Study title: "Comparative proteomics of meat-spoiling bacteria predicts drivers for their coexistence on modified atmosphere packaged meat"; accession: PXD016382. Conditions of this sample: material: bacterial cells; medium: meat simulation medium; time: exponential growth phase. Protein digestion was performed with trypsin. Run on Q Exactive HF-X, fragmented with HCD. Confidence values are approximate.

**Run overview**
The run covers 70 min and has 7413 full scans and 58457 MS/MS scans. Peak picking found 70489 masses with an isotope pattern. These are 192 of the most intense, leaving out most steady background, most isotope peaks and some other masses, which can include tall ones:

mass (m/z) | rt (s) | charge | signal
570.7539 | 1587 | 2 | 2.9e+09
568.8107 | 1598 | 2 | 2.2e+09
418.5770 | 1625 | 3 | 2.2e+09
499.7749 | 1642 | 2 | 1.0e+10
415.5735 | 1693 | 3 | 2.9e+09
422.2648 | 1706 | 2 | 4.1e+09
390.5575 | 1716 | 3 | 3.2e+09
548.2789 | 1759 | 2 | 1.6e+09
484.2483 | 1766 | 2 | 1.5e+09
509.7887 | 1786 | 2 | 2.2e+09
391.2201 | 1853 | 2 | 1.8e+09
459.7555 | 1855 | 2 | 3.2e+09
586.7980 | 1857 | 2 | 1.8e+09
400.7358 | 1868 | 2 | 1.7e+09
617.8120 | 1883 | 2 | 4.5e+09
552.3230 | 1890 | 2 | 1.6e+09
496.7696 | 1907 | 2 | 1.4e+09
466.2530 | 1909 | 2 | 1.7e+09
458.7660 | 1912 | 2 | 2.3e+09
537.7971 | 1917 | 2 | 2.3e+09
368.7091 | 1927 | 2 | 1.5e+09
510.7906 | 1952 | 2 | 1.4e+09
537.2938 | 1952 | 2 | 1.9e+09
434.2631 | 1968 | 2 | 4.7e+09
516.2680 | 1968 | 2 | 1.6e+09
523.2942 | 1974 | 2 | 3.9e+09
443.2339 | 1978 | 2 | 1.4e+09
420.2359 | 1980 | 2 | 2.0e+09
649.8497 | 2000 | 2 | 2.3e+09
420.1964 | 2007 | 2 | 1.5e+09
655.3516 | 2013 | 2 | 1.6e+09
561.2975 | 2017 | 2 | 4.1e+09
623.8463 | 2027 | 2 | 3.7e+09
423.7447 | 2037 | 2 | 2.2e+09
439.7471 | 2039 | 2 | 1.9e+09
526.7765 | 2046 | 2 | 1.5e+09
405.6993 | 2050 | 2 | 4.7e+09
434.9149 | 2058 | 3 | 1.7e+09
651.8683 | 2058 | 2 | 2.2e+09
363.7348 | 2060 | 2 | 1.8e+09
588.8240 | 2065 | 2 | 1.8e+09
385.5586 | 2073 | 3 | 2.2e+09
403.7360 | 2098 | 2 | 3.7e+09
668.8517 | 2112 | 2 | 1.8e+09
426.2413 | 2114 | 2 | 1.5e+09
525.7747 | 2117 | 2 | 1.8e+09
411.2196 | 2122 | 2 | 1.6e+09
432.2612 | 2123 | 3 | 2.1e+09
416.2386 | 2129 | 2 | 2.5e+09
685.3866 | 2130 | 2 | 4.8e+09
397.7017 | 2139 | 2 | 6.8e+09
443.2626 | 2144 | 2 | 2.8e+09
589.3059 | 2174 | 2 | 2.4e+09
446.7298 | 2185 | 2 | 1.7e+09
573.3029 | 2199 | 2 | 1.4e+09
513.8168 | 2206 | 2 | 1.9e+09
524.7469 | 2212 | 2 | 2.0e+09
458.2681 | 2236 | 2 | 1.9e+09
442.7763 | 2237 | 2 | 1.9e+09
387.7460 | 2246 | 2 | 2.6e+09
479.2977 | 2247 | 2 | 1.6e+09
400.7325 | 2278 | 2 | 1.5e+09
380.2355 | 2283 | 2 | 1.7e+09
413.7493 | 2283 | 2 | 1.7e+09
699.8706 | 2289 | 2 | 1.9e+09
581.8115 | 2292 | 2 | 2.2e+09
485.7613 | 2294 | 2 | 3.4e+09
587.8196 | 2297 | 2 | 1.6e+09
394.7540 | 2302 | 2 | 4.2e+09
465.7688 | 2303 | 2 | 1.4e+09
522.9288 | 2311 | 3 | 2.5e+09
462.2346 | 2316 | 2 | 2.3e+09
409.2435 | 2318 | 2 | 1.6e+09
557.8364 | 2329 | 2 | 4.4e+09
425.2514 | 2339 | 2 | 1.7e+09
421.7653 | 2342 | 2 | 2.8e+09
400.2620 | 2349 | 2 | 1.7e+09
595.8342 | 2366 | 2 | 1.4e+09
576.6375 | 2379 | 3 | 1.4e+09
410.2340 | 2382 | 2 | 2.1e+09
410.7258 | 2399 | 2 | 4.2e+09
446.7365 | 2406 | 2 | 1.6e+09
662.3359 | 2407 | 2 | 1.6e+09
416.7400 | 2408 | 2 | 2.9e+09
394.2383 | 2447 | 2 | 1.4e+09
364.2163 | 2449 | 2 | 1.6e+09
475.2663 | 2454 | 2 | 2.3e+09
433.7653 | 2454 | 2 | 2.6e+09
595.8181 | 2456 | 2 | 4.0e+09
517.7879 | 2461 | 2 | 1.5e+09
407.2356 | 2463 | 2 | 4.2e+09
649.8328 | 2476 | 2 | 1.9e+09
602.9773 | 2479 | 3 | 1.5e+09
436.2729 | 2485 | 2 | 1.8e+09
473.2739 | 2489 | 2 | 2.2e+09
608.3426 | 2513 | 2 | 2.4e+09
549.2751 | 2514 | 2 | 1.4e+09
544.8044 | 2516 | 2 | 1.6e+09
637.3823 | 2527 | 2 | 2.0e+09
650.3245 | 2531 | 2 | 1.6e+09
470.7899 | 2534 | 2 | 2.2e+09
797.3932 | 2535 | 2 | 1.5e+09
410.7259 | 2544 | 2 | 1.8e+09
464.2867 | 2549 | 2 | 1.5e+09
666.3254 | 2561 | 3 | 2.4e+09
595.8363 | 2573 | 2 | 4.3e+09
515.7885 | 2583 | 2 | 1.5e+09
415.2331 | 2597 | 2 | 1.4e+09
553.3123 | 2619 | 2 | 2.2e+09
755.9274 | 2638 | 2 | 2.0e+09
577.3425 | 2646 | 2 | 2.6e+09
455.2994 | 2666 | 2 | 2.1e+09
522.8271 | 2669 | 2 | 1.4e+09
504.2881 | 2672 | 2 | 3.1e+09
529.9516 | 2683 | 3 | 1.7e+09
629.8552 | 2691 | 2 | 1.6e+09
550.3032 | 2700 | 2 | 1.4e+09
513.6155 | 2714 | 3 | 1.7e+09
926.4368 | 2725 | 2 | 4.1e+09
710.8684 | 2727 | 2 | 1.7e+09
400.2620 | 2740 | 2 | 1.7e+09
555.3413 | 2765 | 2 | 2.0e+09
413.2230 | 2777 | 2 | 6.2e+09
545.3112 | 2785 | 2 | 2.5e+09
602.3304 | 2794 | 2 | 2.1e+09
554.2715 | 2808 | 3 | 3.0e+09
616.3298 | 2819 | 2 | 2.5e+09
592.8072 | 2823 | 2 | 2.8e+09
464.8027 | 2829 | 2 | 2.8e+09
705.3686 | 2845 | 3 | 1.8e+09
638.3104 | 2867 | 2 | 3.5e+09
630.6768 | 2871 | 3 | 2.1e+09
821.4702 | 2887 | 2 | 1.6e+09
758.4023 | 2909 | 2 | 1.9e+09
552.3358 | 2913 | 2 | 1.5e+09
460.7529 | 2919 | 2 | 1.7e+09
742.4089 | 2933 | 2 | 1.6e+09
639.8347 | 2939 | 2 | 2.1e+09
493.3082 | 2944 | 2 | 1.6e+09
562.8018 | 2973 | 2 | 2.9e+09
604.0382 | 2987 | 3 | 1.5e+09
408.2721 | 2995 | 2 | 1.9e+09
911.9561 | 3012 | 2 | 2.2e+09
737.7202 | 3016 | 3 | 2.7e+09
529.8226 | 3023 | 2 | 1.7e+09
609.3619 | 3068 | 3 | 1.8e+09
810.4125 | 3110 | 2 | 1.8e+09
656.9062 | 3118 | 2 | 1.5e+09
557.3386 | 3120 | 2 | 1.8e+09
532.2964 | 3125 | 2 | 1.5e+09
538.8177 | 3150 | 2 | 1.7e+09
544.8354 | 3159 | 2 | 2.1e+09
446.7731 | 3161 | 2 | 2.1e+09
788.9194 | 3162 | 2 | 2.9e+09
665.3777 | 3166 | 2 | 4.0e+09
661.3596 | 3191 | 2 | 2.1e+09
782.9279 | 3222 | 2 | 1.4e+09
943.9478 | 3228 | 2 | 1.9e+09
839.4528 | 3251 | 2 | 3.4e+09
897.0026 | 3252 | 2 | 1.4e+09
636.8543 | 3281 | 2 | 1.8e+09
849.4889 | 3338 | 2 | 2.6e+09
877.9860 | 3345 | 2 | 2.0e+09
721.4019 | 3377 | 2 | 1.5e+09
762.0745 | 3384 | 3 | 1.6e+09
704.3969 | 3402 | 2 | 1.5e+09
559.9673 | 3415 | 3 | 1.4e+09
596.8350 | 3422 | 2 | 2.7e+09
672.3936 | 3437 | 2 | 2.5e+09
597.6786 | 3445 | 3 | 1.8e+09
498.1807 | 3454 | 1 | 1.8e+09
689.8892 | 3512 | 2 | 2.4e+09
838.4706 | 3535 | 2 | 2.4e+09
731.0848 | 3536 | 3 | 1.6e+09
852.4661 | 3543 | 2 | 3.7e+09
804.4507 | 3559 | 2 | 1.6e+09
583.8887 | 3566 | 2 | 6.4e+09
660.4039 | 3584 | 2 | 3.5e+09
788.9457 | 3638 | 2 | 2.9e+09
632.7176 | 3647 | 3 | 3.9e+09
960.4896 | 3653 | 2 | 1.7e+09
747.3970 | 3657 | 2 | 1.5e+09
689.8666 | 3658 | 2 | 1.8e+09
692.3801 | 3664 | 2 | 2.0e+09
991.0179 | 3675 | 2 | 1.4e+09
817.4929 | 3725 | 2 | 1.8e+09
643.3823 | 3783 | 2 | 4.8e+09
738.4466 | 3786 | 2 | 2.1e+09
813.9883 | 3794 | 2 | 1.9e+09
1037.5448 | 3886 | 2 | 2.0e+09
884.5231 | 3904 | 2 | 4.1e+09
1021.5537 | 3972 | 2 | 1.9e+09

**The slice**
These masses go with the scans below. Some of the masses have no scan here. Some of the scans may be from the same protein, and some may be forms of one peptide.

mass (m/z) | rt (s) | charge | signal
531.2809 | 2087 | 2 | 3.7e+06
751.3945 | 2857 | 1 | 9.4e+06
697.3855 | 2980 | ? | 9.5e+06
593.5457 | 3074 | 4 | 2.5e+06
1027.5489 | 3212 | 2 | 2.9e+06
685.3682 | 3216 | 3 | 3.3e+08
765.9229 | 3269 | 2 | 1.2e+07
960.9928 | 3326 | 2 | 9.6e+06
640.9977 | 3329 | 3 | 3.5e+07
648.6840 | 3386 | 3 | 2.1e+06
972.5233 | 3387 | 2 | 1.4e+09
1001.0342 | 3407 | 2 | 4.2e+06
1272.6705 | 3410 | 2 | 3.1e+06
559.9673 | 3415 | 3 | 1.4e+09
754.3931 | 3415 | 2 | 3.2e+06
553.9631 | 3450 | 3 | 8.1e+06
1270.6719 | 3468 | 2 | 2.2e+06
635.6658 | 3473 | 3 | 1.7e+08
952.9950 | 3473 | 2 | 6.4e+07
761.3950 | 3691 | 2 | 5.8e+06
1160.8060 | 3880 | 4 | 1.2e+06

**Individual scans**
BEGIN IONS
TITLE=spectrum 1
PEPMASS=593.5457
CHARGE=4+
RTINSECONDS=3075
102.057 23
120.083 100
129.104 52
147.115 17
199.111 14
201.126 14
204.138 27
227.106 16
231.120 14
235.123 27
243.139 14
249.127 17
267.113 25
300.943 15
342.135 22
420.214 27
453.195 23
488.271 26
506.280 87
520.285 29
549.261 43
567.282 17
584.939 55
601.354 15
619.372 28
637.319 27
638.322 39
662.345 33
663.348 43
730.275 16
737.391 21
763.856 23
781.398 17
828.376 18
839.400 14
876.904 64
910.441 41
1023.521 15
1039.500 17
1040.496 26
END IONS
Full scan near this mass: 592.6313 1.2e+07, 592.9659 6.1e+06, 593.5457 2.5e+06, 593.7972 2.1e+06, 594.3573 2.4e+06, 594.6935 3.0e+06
Best candidate: PHTVAIPEDMQELAEEYRDK (prob. 0.90)
From: Elongation factor G (fusA, A0A1D2JVD7)
Ion assignments: 102.06 [E immonium], 129.10 [y(1)-H2O], 147.12 [y(1)], 235.12 [b(2)], 342.14 [PED internal], 488.27 [b(5)-H2O], 506.28 [b(5)], 584.94 [y(14)+++], 601.35 [b(6)-H2O], 619.37 [b(6)], 763.86 [y(12)++], 828.38 [y(13)++], 839.40 [y(6)], 876.90 [y(14)++], 910.44 [y(7)], 1023.52 [y(8)]

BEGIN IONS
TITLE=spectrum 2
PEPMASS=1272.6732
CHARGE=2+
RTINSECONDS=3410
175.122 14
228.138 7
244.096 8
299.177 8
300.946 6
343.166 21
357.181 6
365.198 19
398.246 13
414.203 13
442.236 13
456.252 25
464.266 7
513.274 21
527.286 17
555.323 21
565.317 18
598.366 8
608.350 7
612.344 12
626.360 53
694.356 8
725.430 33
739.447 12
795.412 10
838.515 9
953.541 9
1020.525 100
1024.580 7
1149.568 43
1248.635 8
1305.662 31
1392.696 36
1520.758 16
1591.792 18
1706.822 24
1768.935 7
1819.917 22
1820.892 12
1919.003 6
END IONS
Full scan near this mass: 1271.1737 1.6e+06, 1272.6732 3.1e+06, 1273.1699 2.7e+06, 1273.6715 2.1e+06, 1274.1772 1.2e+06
Best candidate: VLDGAVAVLDAQSGVEPQTETVW[Trp->Kynurenin]R (prob. 0.90)
From: Elongation factor G (fusA, A0A1D2JVD7)
Ion assignments: 175.12 [y(1)], 228.14 [GAV internal], 244.10 [DGA internal], 299.18 [GAVA internal], 343.17 [DGAV internal], 357.18 [LDGA internal], 365.20 [y(2)], 456.25 [b(5)], 464.27 [y(3)], 555.32 [b(6)], 565.32 [y(4)], 598.37 [a(7)], 608.35 [b(7)-H2O], 626.36 [b(7)], 694.36 [y(5)], 725.43 [b(8)], 795.41 [y(6)], 838.52 [b(9)], 953.54 [b(10)], 1020.53 [y(8)], 1024.58 [b(11)], 1149.57 [y(9)], 1248.64 [y(10)], 1305.66 [y(11)], 1392.70 [y(12)], 1520.76 [y(13)], 1591.79 [y(14)], 1706.82 [y(15)], 1819.92 [y(16)]

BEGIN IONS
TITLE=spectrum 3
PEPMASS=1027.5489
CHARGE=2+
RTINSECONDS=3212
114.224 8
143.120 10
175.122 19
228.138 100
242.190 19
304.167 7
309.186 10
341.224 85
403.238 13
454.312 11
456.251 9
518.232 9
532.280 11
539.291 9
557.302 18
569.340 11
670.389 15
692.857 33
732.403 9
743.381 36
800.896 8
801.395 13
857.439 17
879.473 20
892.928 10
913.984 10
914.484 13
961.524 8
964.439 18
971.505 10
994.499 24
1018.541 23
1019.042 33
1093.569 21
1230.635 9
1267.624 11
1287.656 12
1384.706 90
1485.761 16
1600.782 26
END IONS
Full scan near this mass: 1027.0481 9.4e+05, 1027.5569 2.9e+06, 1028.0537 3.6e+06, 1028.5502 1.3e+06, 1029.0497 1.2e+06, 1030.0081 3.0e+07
Best candidate: INIIDTPGHVDFTVEVER (prob. 0.99)
From: Elongation factor G (fusA, A0A1D2JVD7)
Ion assignments: 175.12 [y(1)], 228.14 [b(2)], 304.17 [y(2)], 341.22 [b(3)], 403.24 [y(3)], 454.31 [b(4)], 456.25 [NIID internal], 532.28 [y(4)], 569.34 [b(5)], 670.39 [b(6)], 692.86 [y(12)++], 732.40 [y(6)], 743.38 [y(13)++], 800.90 [y(14)++], 801.40 [y(14)++ M+1], 857.44 [y(15)++], 879.47 [y(7)], 913.98 [y(16)++], 914.48 [y(16)++ M+1], 961.52 [b(9)], 994.50 [y(8)], 1018.54 [parent-H2O++], 1019.04 [parent-NH3++], 1093.57 [y(9)], 1230.64 [y(10)], 1287.66 [y(11)], 1384.71 [y(12)], 1485.76 [y(13)], 1600.78 [y(14)]

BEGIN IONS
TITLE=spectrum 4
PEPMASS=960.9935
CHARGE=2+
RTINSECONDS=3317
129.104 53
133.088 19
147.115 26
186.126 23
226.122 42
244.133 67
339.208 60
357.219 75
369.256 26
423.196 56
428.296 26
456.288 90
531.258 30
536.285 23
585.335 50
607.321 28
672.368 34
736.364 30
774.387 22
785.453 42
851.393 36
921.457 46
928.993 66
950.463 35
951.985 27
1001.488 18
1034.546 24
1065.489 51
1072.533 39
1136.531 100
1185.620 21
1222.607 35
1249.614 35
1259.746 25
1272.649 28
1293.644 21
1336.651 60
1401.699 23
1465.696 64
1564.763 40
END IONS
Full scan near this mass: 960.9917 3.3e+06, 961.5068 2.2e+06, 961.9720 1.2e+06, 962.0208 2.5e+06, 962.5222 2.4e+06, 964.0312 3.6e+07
Best candidate: DKLVESIADVDEAIM[Oxidation]EK (prob. 0.99)
From: Elongation factor G (fusA, A0A1D2JVD7)
Ion assignments: 129.10 [y(1)-H2O], 147.12 [y(1)], 226.12 [b(2)-H2O], 244.13 [b(2)], 339.21 [b(3)-H2O], 357.22 [b(3)], 423.20 [y(3)], 428.30 [a(4)], 456.29 [b(4)], 536.29 [y(4)], 585.34 [b(5)], 607.32 [y(5)], 672.37 [b(6)], 736.36 [y(6)], 785.45 [b(7)], 851.39 [y(7)], 928.99 [parent-CH4SO++], 950.46 [y(8)], 951.99 [parent-H2O++], 1001.49 [y(9)-CH4SO], 1065.49 [y(9)], 1072.53 [y(10)-CH4SO], 1136.53 [y(10)], 1185.62 [b(11)], 1249.61 [y(11)], 1272.65 [y(12)-CH4SO], 1336.65 [y(12)], 1401.70 [y(13)-CH4SO], 1465.70 [y(13)], 1564.76 [y(14)]
Likely also present: EQLEEAGMIFSGVSPDGR/2 at m/z 961.46, with 531.26 [y(5)], 774.39 [y(8)], 921.46 [y(9)], 1034.55 [y(10)], 1222.61 [y(12)], 1293.64 [y(13)]

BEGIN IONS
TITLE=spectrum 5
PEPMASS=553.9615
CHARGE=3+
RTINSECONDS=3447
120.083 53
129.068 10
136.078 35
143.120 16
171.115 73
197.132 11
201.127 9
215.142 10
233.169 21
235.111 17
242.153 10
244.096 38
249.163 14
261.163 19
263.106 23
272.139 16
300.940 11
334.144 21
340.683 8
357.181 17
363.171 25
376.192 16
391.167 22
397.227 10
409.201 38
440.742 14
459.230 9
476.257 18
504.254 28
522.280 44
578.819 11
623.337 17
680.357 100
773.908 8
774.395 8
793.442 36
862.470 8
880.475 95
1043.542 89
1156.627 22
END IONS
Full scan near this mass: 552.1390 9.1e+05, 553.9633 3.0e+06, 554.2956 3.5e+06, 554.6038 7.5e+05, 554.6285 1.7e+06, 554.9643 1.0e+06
Best candidate: IGADFLYSLGTLHD[Dehydrated]R (prob. 0.90)
From: Elongation factor G (fusA, A0A1D2JVD7)
Ion assignments: 120.08 [F immonium], 129.07 [GA internal], 136.08 [Y immonium], 143.12 [a(2)], 171.12 [b(2)], 197.13 [TL-H2O internal], 201.13 [SL internal], 215.14 [TL internal], 233.17 [FL-CO internal], 235.11 [DF-CO internal], 242.15 [b(3)], 244.10 [GAD internal], 261.16 [FL internal], 263.11 [DF internal], 272.14 [y(2)], 334.14 [ADF internal], 340.68 [y(6)++], 357.18 [b(4)], 376.19 [DFL internal], 391.17 [GADF internal], 397.23 [y(7)++], 409.20 [y(3)], 440.74 [y(8)++], 476.26 [a(5)], 504.25 [b(5)], 578.82 [y(10)++], 623.34 [y(5)], 680.36 [y(6)], 793.44 [y(7)], 862.47 [y(8)-H2O], 880.48 [y(8)], 1043.54 [y(9)], 1156.63 [y(10)]

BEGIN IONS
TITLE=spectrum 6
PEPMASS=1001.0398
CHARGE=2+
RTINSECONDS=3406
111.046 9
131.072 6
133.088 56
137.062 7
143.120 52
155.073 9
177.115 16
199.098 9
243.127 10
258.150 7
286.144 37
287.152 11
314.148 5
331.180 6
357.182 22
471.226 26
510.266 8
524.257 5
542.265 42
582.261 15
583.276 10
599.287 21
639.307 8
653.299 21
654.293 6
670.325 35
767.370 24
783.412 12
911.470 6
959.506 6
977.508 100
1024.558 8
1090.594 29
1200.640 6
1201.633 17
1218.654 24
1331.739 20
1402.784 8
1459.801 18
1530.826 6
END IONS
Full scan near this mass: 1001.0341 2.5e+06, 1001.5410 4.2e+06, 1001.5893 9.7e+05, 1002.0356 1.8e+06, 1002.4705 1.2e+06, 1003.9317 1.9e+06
Best candidate: [Carbamidomethyl]-LDANAGAIQLPIGAEDTFK (prob. 0.70) / anything else (prob. 0.30)
From: Elongation factor G (fusA, A0A1D2JVD7), if the peptide is right
Ion assignments: 143.12 [a(1)], 258.15 [a(2)], 286.14 [b(2)], 314.15 [ANAG internal], 357.18 [b(3)], 471.23 [b(4)], 510.27 [y(4)], 524.26 [b(5)-H2O], 542.27 [b(5)], 582.26 [b(6)-NH3], 599.29 [b(6)], 639.31 [y(5)], 653.30 [b(7)-NH3], 670.33 [b(7)], 767.37 [y(7)], 783.41 [b(8)], 911.47 [b(9)], 959.51 [y(9)-H2O], 977.51 [y(9)], 1024.56 [b(10)], 1090.59 [y(10)], 1200.64 [y(11)-H2O], 1201.63 [y(11)-NH3], 1218.65 [y(11)], 1331.74 [y(12)], 1402.78 [y(13)], 1459.80 [y(14)], 1530.83 [y(15)]

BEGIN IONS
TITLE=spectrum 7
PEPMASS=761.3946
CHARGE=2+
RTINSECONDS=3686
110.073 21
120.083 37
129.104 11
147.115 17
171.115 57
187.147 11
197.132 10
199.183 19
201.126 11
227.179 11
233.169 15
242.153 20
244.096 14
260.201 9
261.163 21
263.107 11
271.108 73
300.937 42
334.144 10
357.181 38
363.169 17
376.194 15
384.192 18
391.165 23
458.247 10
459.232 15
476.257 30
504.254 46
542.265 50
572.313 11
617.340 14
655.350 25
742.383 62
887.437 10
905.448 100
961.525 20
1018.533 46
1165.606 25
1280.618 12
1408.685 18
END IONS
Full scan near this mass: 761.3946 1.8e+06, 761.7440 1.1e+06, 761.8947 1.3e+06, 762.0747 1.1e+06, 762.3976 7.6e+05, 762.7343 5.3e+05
Compared with scan 5, this peptide measures about 138.09 Da lighter. The peaks in common include that scan's b(2), b(3), b(4) and b(5). Moved by the same mass: scan 5's y(3) to 271.11 (y(2) here), y(6) to 542.27 (y(5) here), y(7) to 655.35 (y(6) here), y(8) to 742.38 (y(7) here), y(9) to 905.45 (y(8) here).
Best candidate: IGADFLYSLGTLHD (prob. 0.99)
From: Elongation factor G (fusA, A0A1D2JVD7)
Ion assignments: 110.07 [H immonium], 120.08 [F immonium], 171.12 [b(2)], 201.13 [SL internal], 233.17 [FL-CO internal], 242.15 [b(3)], 244.10 [GAD internal], 261.16 [FL internal], 263.11 [DF internal], 271.11 [y(2)], 334.14 [ADF internal], 357.18 [b(4)], 376.19 [DFL internal], 384.19 [y(3)], 391.17 [GADF internal], 476.26 [a(5)], 504.25 [b(5)], 542.27 [y(5)], 617.34 [b(6)], 655.35 [y(6)], 742.38 [y(7)], 887.44 [y(8)-H2O], 905.45 [y(8)], 1018.53 [y(9)], 1165.61 [y(10)], 1408.69 [y(13)]

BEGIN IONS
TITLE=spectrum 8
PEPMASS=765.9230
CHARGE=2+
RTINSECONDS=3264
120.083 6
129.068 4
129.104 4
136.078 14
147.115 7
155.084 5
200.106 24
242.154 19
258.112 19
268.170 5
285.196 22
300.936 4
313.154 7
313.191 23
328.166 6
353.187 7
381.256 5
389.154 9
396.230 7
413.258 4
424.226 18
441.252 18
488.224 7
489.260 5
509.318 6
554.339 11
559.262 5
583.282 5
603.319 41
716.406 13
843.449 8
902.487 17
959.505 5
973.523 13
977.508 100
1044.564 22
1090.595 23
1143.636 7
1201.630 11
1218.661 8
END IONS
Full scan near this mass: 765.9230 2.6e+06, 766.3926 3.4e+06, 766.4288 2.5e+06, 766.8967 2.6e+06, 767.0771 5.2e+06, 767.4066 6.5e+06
Best candidate: AGAIQLPIGAEDTFK (prob. 0.90)
From: Elongation factor G (fusA, A0A1D2JVD7)
Ion assignments: 120.08 [F immonium], 129.07 [b(2)], 129.10 [y(1)-H2O], 147.12 [y(1)], 200.11 [b(3)], 242.15 [IQ internal], 258.11 [GAE internal], 268.17 [PIG internal], 285.20 [a(4)], 313.19 [b(4)], 381.26 [LPIG internal], 413.26 [a(5)], 424.23 [b(5)-NH3], 441.25 [b(5)], 489.26 [y(9)++], 554.34 [b(6)], 583.28 [PIGAED internal], 959.51 [y(9)-H2O], 977.51 [y(9)], 1090.60 [y(10)], 1201.63 [y(11)-NH3], 1218.66 [y(11)]

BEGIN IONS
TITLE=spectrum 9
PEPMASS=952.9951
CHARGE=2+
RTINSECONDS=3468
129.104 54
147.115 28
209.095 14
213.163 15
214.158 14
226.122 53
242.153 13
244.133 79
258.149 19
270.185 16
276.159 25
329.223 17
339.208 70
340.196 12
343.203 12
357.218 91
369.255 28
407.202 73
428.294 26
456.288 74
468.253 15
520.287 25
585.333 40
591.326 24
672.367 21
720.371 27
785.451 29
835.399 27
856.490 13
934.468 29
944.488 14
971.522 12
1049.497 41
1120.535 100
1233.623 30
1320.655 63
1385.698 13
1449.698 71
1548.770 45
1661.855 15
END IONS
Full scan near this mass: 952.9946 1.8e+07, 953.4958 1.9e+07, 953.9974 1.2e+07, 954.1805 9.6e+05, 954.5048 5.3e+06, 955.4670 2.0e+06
Relative to scan 4, the neutral mass is about 16.00 Da lighter. The peaks in common include scan 4's b(2), b(3), b(4), b(5), b(6), b(7) and y(1). Shifted by that mass: that scan's y(3) to 407.20, y(4) to 520.29, y(5) to 591.33, y(6) to 720.37, y(7) to 835.40.
Best candidate: DKLVESIADVDEAIMEK (prob. 0.99)
From: Elongation factor G (fusA, A0A1D2JVD7)
Ion assignments: 129.10 [y(1)-H2O], 147.12 [y(1)], 213.16 [LV internal], 226.12 [b(2)-H2O], 244.13 [b(2)], 258.15 [y(2)-H2O], 276.16 [y(2)], 329.22 [a(3)], 339.21 [b(3)-H2O], 357.22 [b(3)], 407.20 [y(3)], 428.29 [a(4)], 456.29 [b(4)], 520.29 [y(4)], 585.33 [b(5)], 591.33 [y(5)], 672.37 [b(6)], 720.37 [y(6)], 785.45 [b(7)], 835.40 [y(7)], 856.49 [b(8)], 934.47 [y(8)], 944.49 [parent-NH3++], 971.52 [b(9)], 1049.50 [y(9)], 1120.54 [y(10)], 1233.62 [y(11)], 1320.66 [y(12)], 1385.70 [b(13)], 1449.70 [y(13)], 1548.77 [y(14)], 1661.86 [y(15)]

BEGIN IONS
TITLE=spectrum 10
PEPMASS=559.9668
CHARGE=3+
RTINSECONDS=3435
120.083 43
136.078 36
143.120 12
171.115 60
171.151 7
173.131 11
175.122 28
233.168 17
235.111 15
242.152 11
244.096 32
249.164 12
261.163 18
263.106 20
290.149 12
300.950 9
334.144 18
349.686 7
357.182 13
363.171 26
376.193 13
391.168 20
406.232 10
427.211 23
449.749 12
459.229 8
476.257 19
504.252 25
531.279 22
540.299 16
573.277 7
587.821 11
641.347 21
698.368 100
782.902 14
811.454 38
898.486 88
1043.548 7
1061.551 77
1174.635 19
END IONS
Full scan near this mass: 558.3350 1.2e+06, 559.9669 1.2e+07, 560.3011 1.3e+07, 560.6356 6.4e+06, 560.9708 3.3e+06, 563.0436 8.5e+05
Relative to scan 5, this peptide measures about 18.02 Da heavier. Shared peaks include that scan's b(2), b(3), b(4) and b(5). Shifted by that mass, divided by the ion's charge: scan 5's y(2) to 290.15, y(3) to 427.21, y(5) to 641.35, y(6) to 698.37, y(6)++ to 349.69.
Best candidate: IGADFLYSLGTLHDR (prob. 0.99)
From: Elongation factor G (fusA, A0A1D2JVD7)
Ion assignments: 120.08 [F immonium], 136.08 [Y immonium], 143.12 [a(2)], 171.12 [b(2)], 175.12 [y(1)], 233.17 [FL-CO internal], 235.11 [DF-CO internal], 242.15 [b(3)], 244.10 [GAD internal], 261.16 [FL internal], 263.11 [DF internal], 290.15 [y(2)], 334.14 [ADF internal], 349.69 [y(6)++], 357.18 [b(4)], 376.19 [DFL internal], 391.17 [GADF internal], 406.23 [y(7)++], 427.21 [y(3)], 449.75 [y(8)++], 476.26 [a(5)], 504.25 [b(5)], 531.28 [y(9)++], 540.30 [y(4)], 587.82 [y(10)++], 641.35 [y(5)], 698.37 [y(6)], 782.90 [y(14)++], 811.45 [y(7)], 898.49 [y(8)], 1043.55 [y(9)-H2O], 1061.55 [y(9)], 1174.64 [y(10)]

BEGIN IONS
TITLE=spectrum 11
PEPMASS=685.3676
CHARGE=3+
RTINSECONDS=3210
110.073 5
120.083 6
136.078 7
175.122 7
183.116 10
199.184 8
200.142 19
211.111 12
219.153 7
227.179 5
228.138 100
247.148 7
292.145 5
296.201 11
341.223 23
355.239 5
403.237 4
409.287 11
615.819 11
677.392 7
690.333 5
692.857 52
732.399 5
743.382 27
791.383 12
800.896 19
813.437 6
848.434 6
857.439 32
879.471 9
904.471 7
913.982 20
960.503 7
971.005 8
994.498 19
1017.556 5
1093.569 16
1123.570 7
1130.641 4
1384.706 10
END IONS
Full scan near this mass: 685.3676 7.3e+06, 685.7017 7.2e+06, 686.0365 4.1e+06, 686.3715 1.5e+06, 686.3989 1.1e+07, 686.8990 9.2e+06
The same neutral mass as scan 3, in a different charge state and at about the same time. Shared peaks include that scan's y(8), y(9), y(12), y(12)++, y(13)++, y(14)++, y(15)++ and y(16)++.
Best candidate: INIIDTPGHVDFTVEVER (prob. 0.99)
From: Elongation factor G (fusA, A0A1D2JVD7)
Ion assignments: 110.07 [H immonium], 120.08 [F immonium], 175.12 [y(1)], 199.18 [II-CO internal], 200.14 [a(2)], 211.11 [b(2)-NH3], 227.18 [II internal], 228.14 [b(2)], 292.15 [PGH internal], 341.22 [b(3)], 403.24 [y(3)], 615.82 [y(10)++], 692.86 [y(12)++], 732.40 [y(6)], 743.38 [y(13)++], 800.90 [y(14)++], 848.43 [y(15)-H2O++], 857.44 [y(15)++], 879.47 [y(7)], 913.98 [y(16)++], 971.01 [y(17)++], 994.50 [y(8)], 1093.57 [y(9)], 1384.71 [y(12)]

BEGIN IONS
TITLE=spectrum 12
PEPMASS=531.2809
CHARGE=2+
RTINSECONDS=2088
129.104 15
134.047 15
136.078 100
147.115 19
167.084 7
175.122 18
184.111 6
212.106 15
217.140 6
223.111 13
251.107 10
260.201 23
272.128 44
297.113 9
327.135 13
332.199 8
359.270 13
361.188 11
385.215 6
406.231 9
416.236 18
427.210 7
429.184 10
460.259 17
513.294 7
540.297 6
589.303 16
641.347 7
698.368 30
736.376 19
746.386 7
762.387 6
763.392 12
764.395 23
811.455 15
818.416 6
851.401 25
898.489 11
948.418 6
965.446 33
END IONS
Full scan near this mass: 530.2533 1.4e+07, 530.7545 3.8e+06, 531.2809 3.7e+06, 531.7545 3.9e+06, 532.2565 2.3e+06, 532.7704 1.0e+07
Against scan 10, the neutral mass is about 616.33 Da lighter. Shared peaks include scan 10's y(1), y(3), y(4), y(5), y(6), y(7), y(7)++ and y(8).
Best candidate: YSLGTLHDR (prob. 0.99)
From: Elongation factor G (fusA, A0A1D2JVD7)
Ion assignments: 136.08 [Y immonium], 175.12 [y(1)], 223.11 [a(2)], 251.11 [b(2)], 406.23 [y(7)++], 427.21 [y(3)], 540.30 [y(4)], 641.35 [y(5)], 698.37 [y(6)], 811.46 [y(7)], 898.49 [y(8)]

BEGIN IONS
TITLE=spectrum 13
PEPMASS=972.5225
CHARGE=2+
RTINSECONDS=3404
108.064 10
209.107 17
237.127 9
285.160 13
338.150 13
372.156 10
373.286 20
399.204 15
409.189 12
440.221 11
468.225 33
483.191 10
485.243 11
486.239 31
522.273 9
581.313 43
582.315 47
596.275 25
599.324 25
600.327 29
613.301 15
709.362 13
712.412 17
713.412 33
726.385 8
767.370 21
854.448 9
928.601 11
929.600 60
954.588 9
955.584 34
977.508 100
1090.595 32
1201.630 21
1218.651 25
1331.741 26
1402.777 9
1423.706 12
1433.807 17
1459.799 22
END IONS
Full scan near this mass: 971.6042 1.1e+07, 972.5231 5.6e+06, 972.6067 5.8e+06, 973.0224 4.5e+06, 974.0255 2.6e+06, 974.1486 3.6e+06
Compared with scan 8, this peptide measures about 413.20 Da heavier. Shared peaks include scan 8's y(9), y(10) and y(11). Shifted by that mass: scan 8's b(3) to 613.30 (b(7) here), b(4) to 726.39 (b(8) here), b(5) to 854.45 (b(9) here).
Best candidate: LDANAGAIQLPIGAEDTFK (prob. 0.90)
From: Elongation factor G (fusA, A0A1D2JVD7)
Ion assignments: 372.16 [DANA internal], 485.24 [b(5)], 596.28 [b(7)-NH3], 613.30 [b(7)], 709.36 [b(8)-NH3], 726.39 [b(8)], 767.37 [y(7)], 854.45 [b(9)], 977.51 [y(9)], 1090.60 [y(10)], 1201.63 [y(11)-NH3], 1218.65 [y(11)], 1331.74 [y(12)], 1402.78 [y(13)], 1459.80 [y(14)]

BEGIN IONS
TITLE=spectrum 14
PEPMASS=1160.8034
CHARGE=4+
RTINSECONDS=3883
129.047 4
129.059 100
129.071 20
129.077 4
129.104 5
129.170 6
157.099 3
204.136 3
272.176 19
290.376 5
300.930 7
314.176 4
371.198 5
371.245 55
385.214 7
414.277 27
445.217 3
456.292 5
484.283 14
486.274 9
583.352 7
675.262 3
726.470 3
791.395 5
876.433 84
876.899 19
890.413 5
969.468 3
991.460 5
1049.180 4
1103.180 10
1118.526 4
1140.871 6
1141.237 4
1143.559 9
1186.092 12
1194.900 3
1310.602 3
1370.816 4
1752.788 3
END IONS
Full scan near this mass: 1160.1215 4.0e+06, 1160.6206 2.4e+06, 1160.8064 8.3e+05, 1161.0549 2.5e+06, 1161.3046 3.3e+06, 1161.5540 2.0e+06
Best candidate: GVVDLVEM[Oxidation]QAYLYENELGDDPHTVAIPEDMQELAEEYRDK (prob. 0.60) / anything else (prob. 0.40)
From: Elongation factor G (fusA, A0A1D2JVD7), if the peptide is right
Ion assignments: 129.10 [a(2)], 157.10 [b(2)], 371.20 [b(4)], 456.29 [a(5)], 484.28 [b(5)], 583.35 [b(6)], 876.90 [y(14)++], 969.47 [b(9)-H2O], 1186.09 [y(20)++], 1194.90 [y(30)+++], 1752.79 [y(14)]

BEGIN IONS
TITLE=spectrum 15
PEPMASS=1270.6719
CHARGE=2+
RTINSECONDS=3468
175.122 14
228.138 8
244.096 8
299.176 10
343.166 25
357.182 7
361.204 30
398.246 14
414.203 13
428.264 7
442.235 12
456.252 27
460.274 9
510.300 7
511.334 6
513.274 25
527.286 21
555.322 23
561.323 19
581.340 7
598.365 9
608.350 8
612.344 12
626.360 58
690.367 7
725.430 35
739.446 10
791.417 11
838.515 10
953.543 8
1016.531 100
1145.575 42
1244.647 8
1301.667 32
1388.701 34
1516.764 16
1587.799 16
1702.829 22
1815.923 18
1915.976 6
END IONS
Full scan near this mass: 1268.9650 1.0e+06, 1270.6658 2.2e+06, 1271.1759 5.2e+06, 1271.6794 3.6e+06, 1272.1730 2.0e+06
Against scan 2, this peptide measures about 4.00 Da lighter. Shared peaks include scan 2's b(5), b(6), b(7), b(8), b(9), b(10) and y(1). Shifted by that mass: that scan's y(2) to 361.20, y(3) to 460.27, y(4) to 561.32, y(5) to 690.37, y(6) to 791.42.
Best candidate: VLDGAVAVLDAQSGVEPQTETVWR (prob. 0.99)
From: Elongation factor G (fusA, A0A1D2JVD7)
Ion assignments: 175.12 [y(1)], 228.14 [GAV internal], 244.10 [DGA internal], 299.18 [GAVA internal], 343.17 [DGAV internal], 357.18 [LDGA internal], 361.20 [y(2)], 456.25 [b(5)], 460.27 [y(3)], 555.32 [b(6)], 561.32 [y(4)], 598.37 [a(7)], 608.35 [b(7)-H2O], 626.36 [b(7)], 690.37 [y(5)], 725.43 [b(8)], 791.42 [y(6)], 838.52 [b(9)], 953.54 [b(10)], 1016.53 [y(8)], 1145.58 [y(9)], 1244.65 [y(10)], 1301.67 [y(11)], 1388.70 [y(12)], 1516.76 [y(13)], 1587.80 [y(14)], 1702.83 [y(15)], 1815.92 [y(16)]

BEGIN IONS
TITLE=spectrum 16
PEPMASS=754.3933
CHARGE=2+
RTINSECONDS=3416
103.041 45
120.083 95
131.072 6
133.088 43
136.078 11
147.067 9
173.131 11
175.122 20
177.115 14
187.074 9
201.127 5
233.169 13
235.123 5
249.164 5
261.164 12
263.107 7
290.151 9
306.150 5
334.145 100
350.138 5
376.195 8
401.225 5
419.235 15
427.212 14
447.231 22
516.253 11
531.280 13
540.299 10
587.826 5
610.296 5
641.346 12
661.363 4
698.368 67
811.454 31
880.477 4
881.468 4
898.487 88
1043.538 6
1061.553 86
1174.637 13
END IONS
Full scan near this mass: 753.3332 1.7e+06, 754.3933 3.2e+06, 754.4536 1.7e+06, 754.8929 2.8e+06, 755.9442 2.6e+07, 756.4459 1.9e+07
Compared with scan 10, this peptide measures about 170.11 Da lighter. The two peak together, so the shorter may have broken off the longer in the ion source. Recurring here: that scan's y(5), y(6), y(7), y(8), y(9), y(9)++, y(10) and y(10)++. Moved by the same mass: scan 10's b(4) to 187.07 (b(2) here), b(5) to 334.15 (b(3) here).
Best candidate: ADFLYSLGTLHDR (prob. 0.99)
From: Elongation factor G (fusA, A0A1D2JVD7)
Ion assignments: 120.08 [F immonium], 136.08 [Y immonium], 173.13 [SL-CO internal], 175.12 [y(1)], 187.07 [b(2)], 201.13 [SL internal], 233.17 [FL-CO internal], 261.16 [FL internal], 263.11 [DF internal], 290.15 [y(2)], 306.15 [a(3)], 334.15 [b(3)], 376.20 [DFL internal], 419.24 [a(4)], 427.21 [y(3)], 447.23 [b(4)], 531.28 [y(9)++], 540.30 [y(4)], 587.83 [y(10)++], 610.30 [b(5)], 641.35 [y(5)], 661.36 [y(11)++], 698.37 [y(6)], 811.45 [y(7)], 880.48 [y(8)-H2O], 881.47 [y(8)-NH3], 898.49 [y(8)], 1043.54 [y(9)-H2O], 1061.55 [y(9)], 1174.64 [y(10)]

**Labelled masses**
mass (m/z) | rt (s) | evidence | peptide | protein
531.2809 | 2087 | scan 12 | YSLGTLHDR | fusA
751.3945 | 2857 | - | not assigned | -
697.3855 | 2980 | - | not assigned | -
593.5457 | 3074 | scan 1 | PHTVAIPEDMQELAEEYRDK | fusA
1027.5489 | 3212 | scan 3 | INIIDTPGHVDFTVEVER | fusA
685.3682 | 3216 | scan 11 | INIIDTPGHVDFTVEVER | fusA
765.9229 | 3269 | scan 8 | AGAIQLPIGAEDTFK | fusA
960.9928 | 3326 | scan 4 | DKLVESIADVDEAIM[Oxidation]EK | fusA
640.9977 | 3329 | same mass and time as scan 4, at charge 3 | DKLVESIADVDEAIM[Oxidation]EK | fusA
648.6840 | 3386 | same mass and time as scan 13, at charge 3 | LDANAGAIQLPIGAEDTFK | fusA
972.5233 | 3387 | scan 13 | LDANAGAIQLPIGAEDTFK | fusA
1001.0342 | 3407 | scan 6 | [Carbamidomethyl]-LDANAGAIQLPIGAEDTFK (uncertain) | fusA, if the peptide is right
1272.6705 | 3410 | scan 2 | VLDGAVAVLDAQSGVEPQTETVW[Trp->Kynurenin]R | fusA
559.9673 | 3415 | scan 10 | IGADFLYSLGTLHDR | fusA
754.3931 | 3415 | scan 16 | ADFLYSLGTLHDR | fusA
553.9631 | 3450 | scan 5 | IGADFLYSLGTLHD[Dehydrated]R | fusA
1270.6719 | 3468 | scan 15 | VLDGAVAVLDAQSGVEPQTETVWR | fusA
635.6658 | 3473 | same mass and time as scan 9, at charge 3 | DKLVESIADVDEAIMEK | fusA
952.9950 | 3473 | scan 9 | DKLVESIADVDEAIMEK | fusA
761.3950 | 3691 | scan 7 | IGADFLYSLGTLHD | fusA
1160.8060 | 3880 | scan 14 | GVVDLVEM[Oxidation]QAYLYENELGDDPHTVAIPEDMQELAEEYRDK (uncertain) | fusA, if the peptide is right

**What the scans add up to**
- Scans 1, 2, 3, 4, 5, 7, 8, 9, 10, 11, 12, 13, 15 and 16: 10 peptides of Elongation factor G (fusA, A0A1D2JVD7). These scans cover residues 77-94, 98-121, 140-173 and 194-228 of its 691 residues. Scans 6 and 14 may belong here too.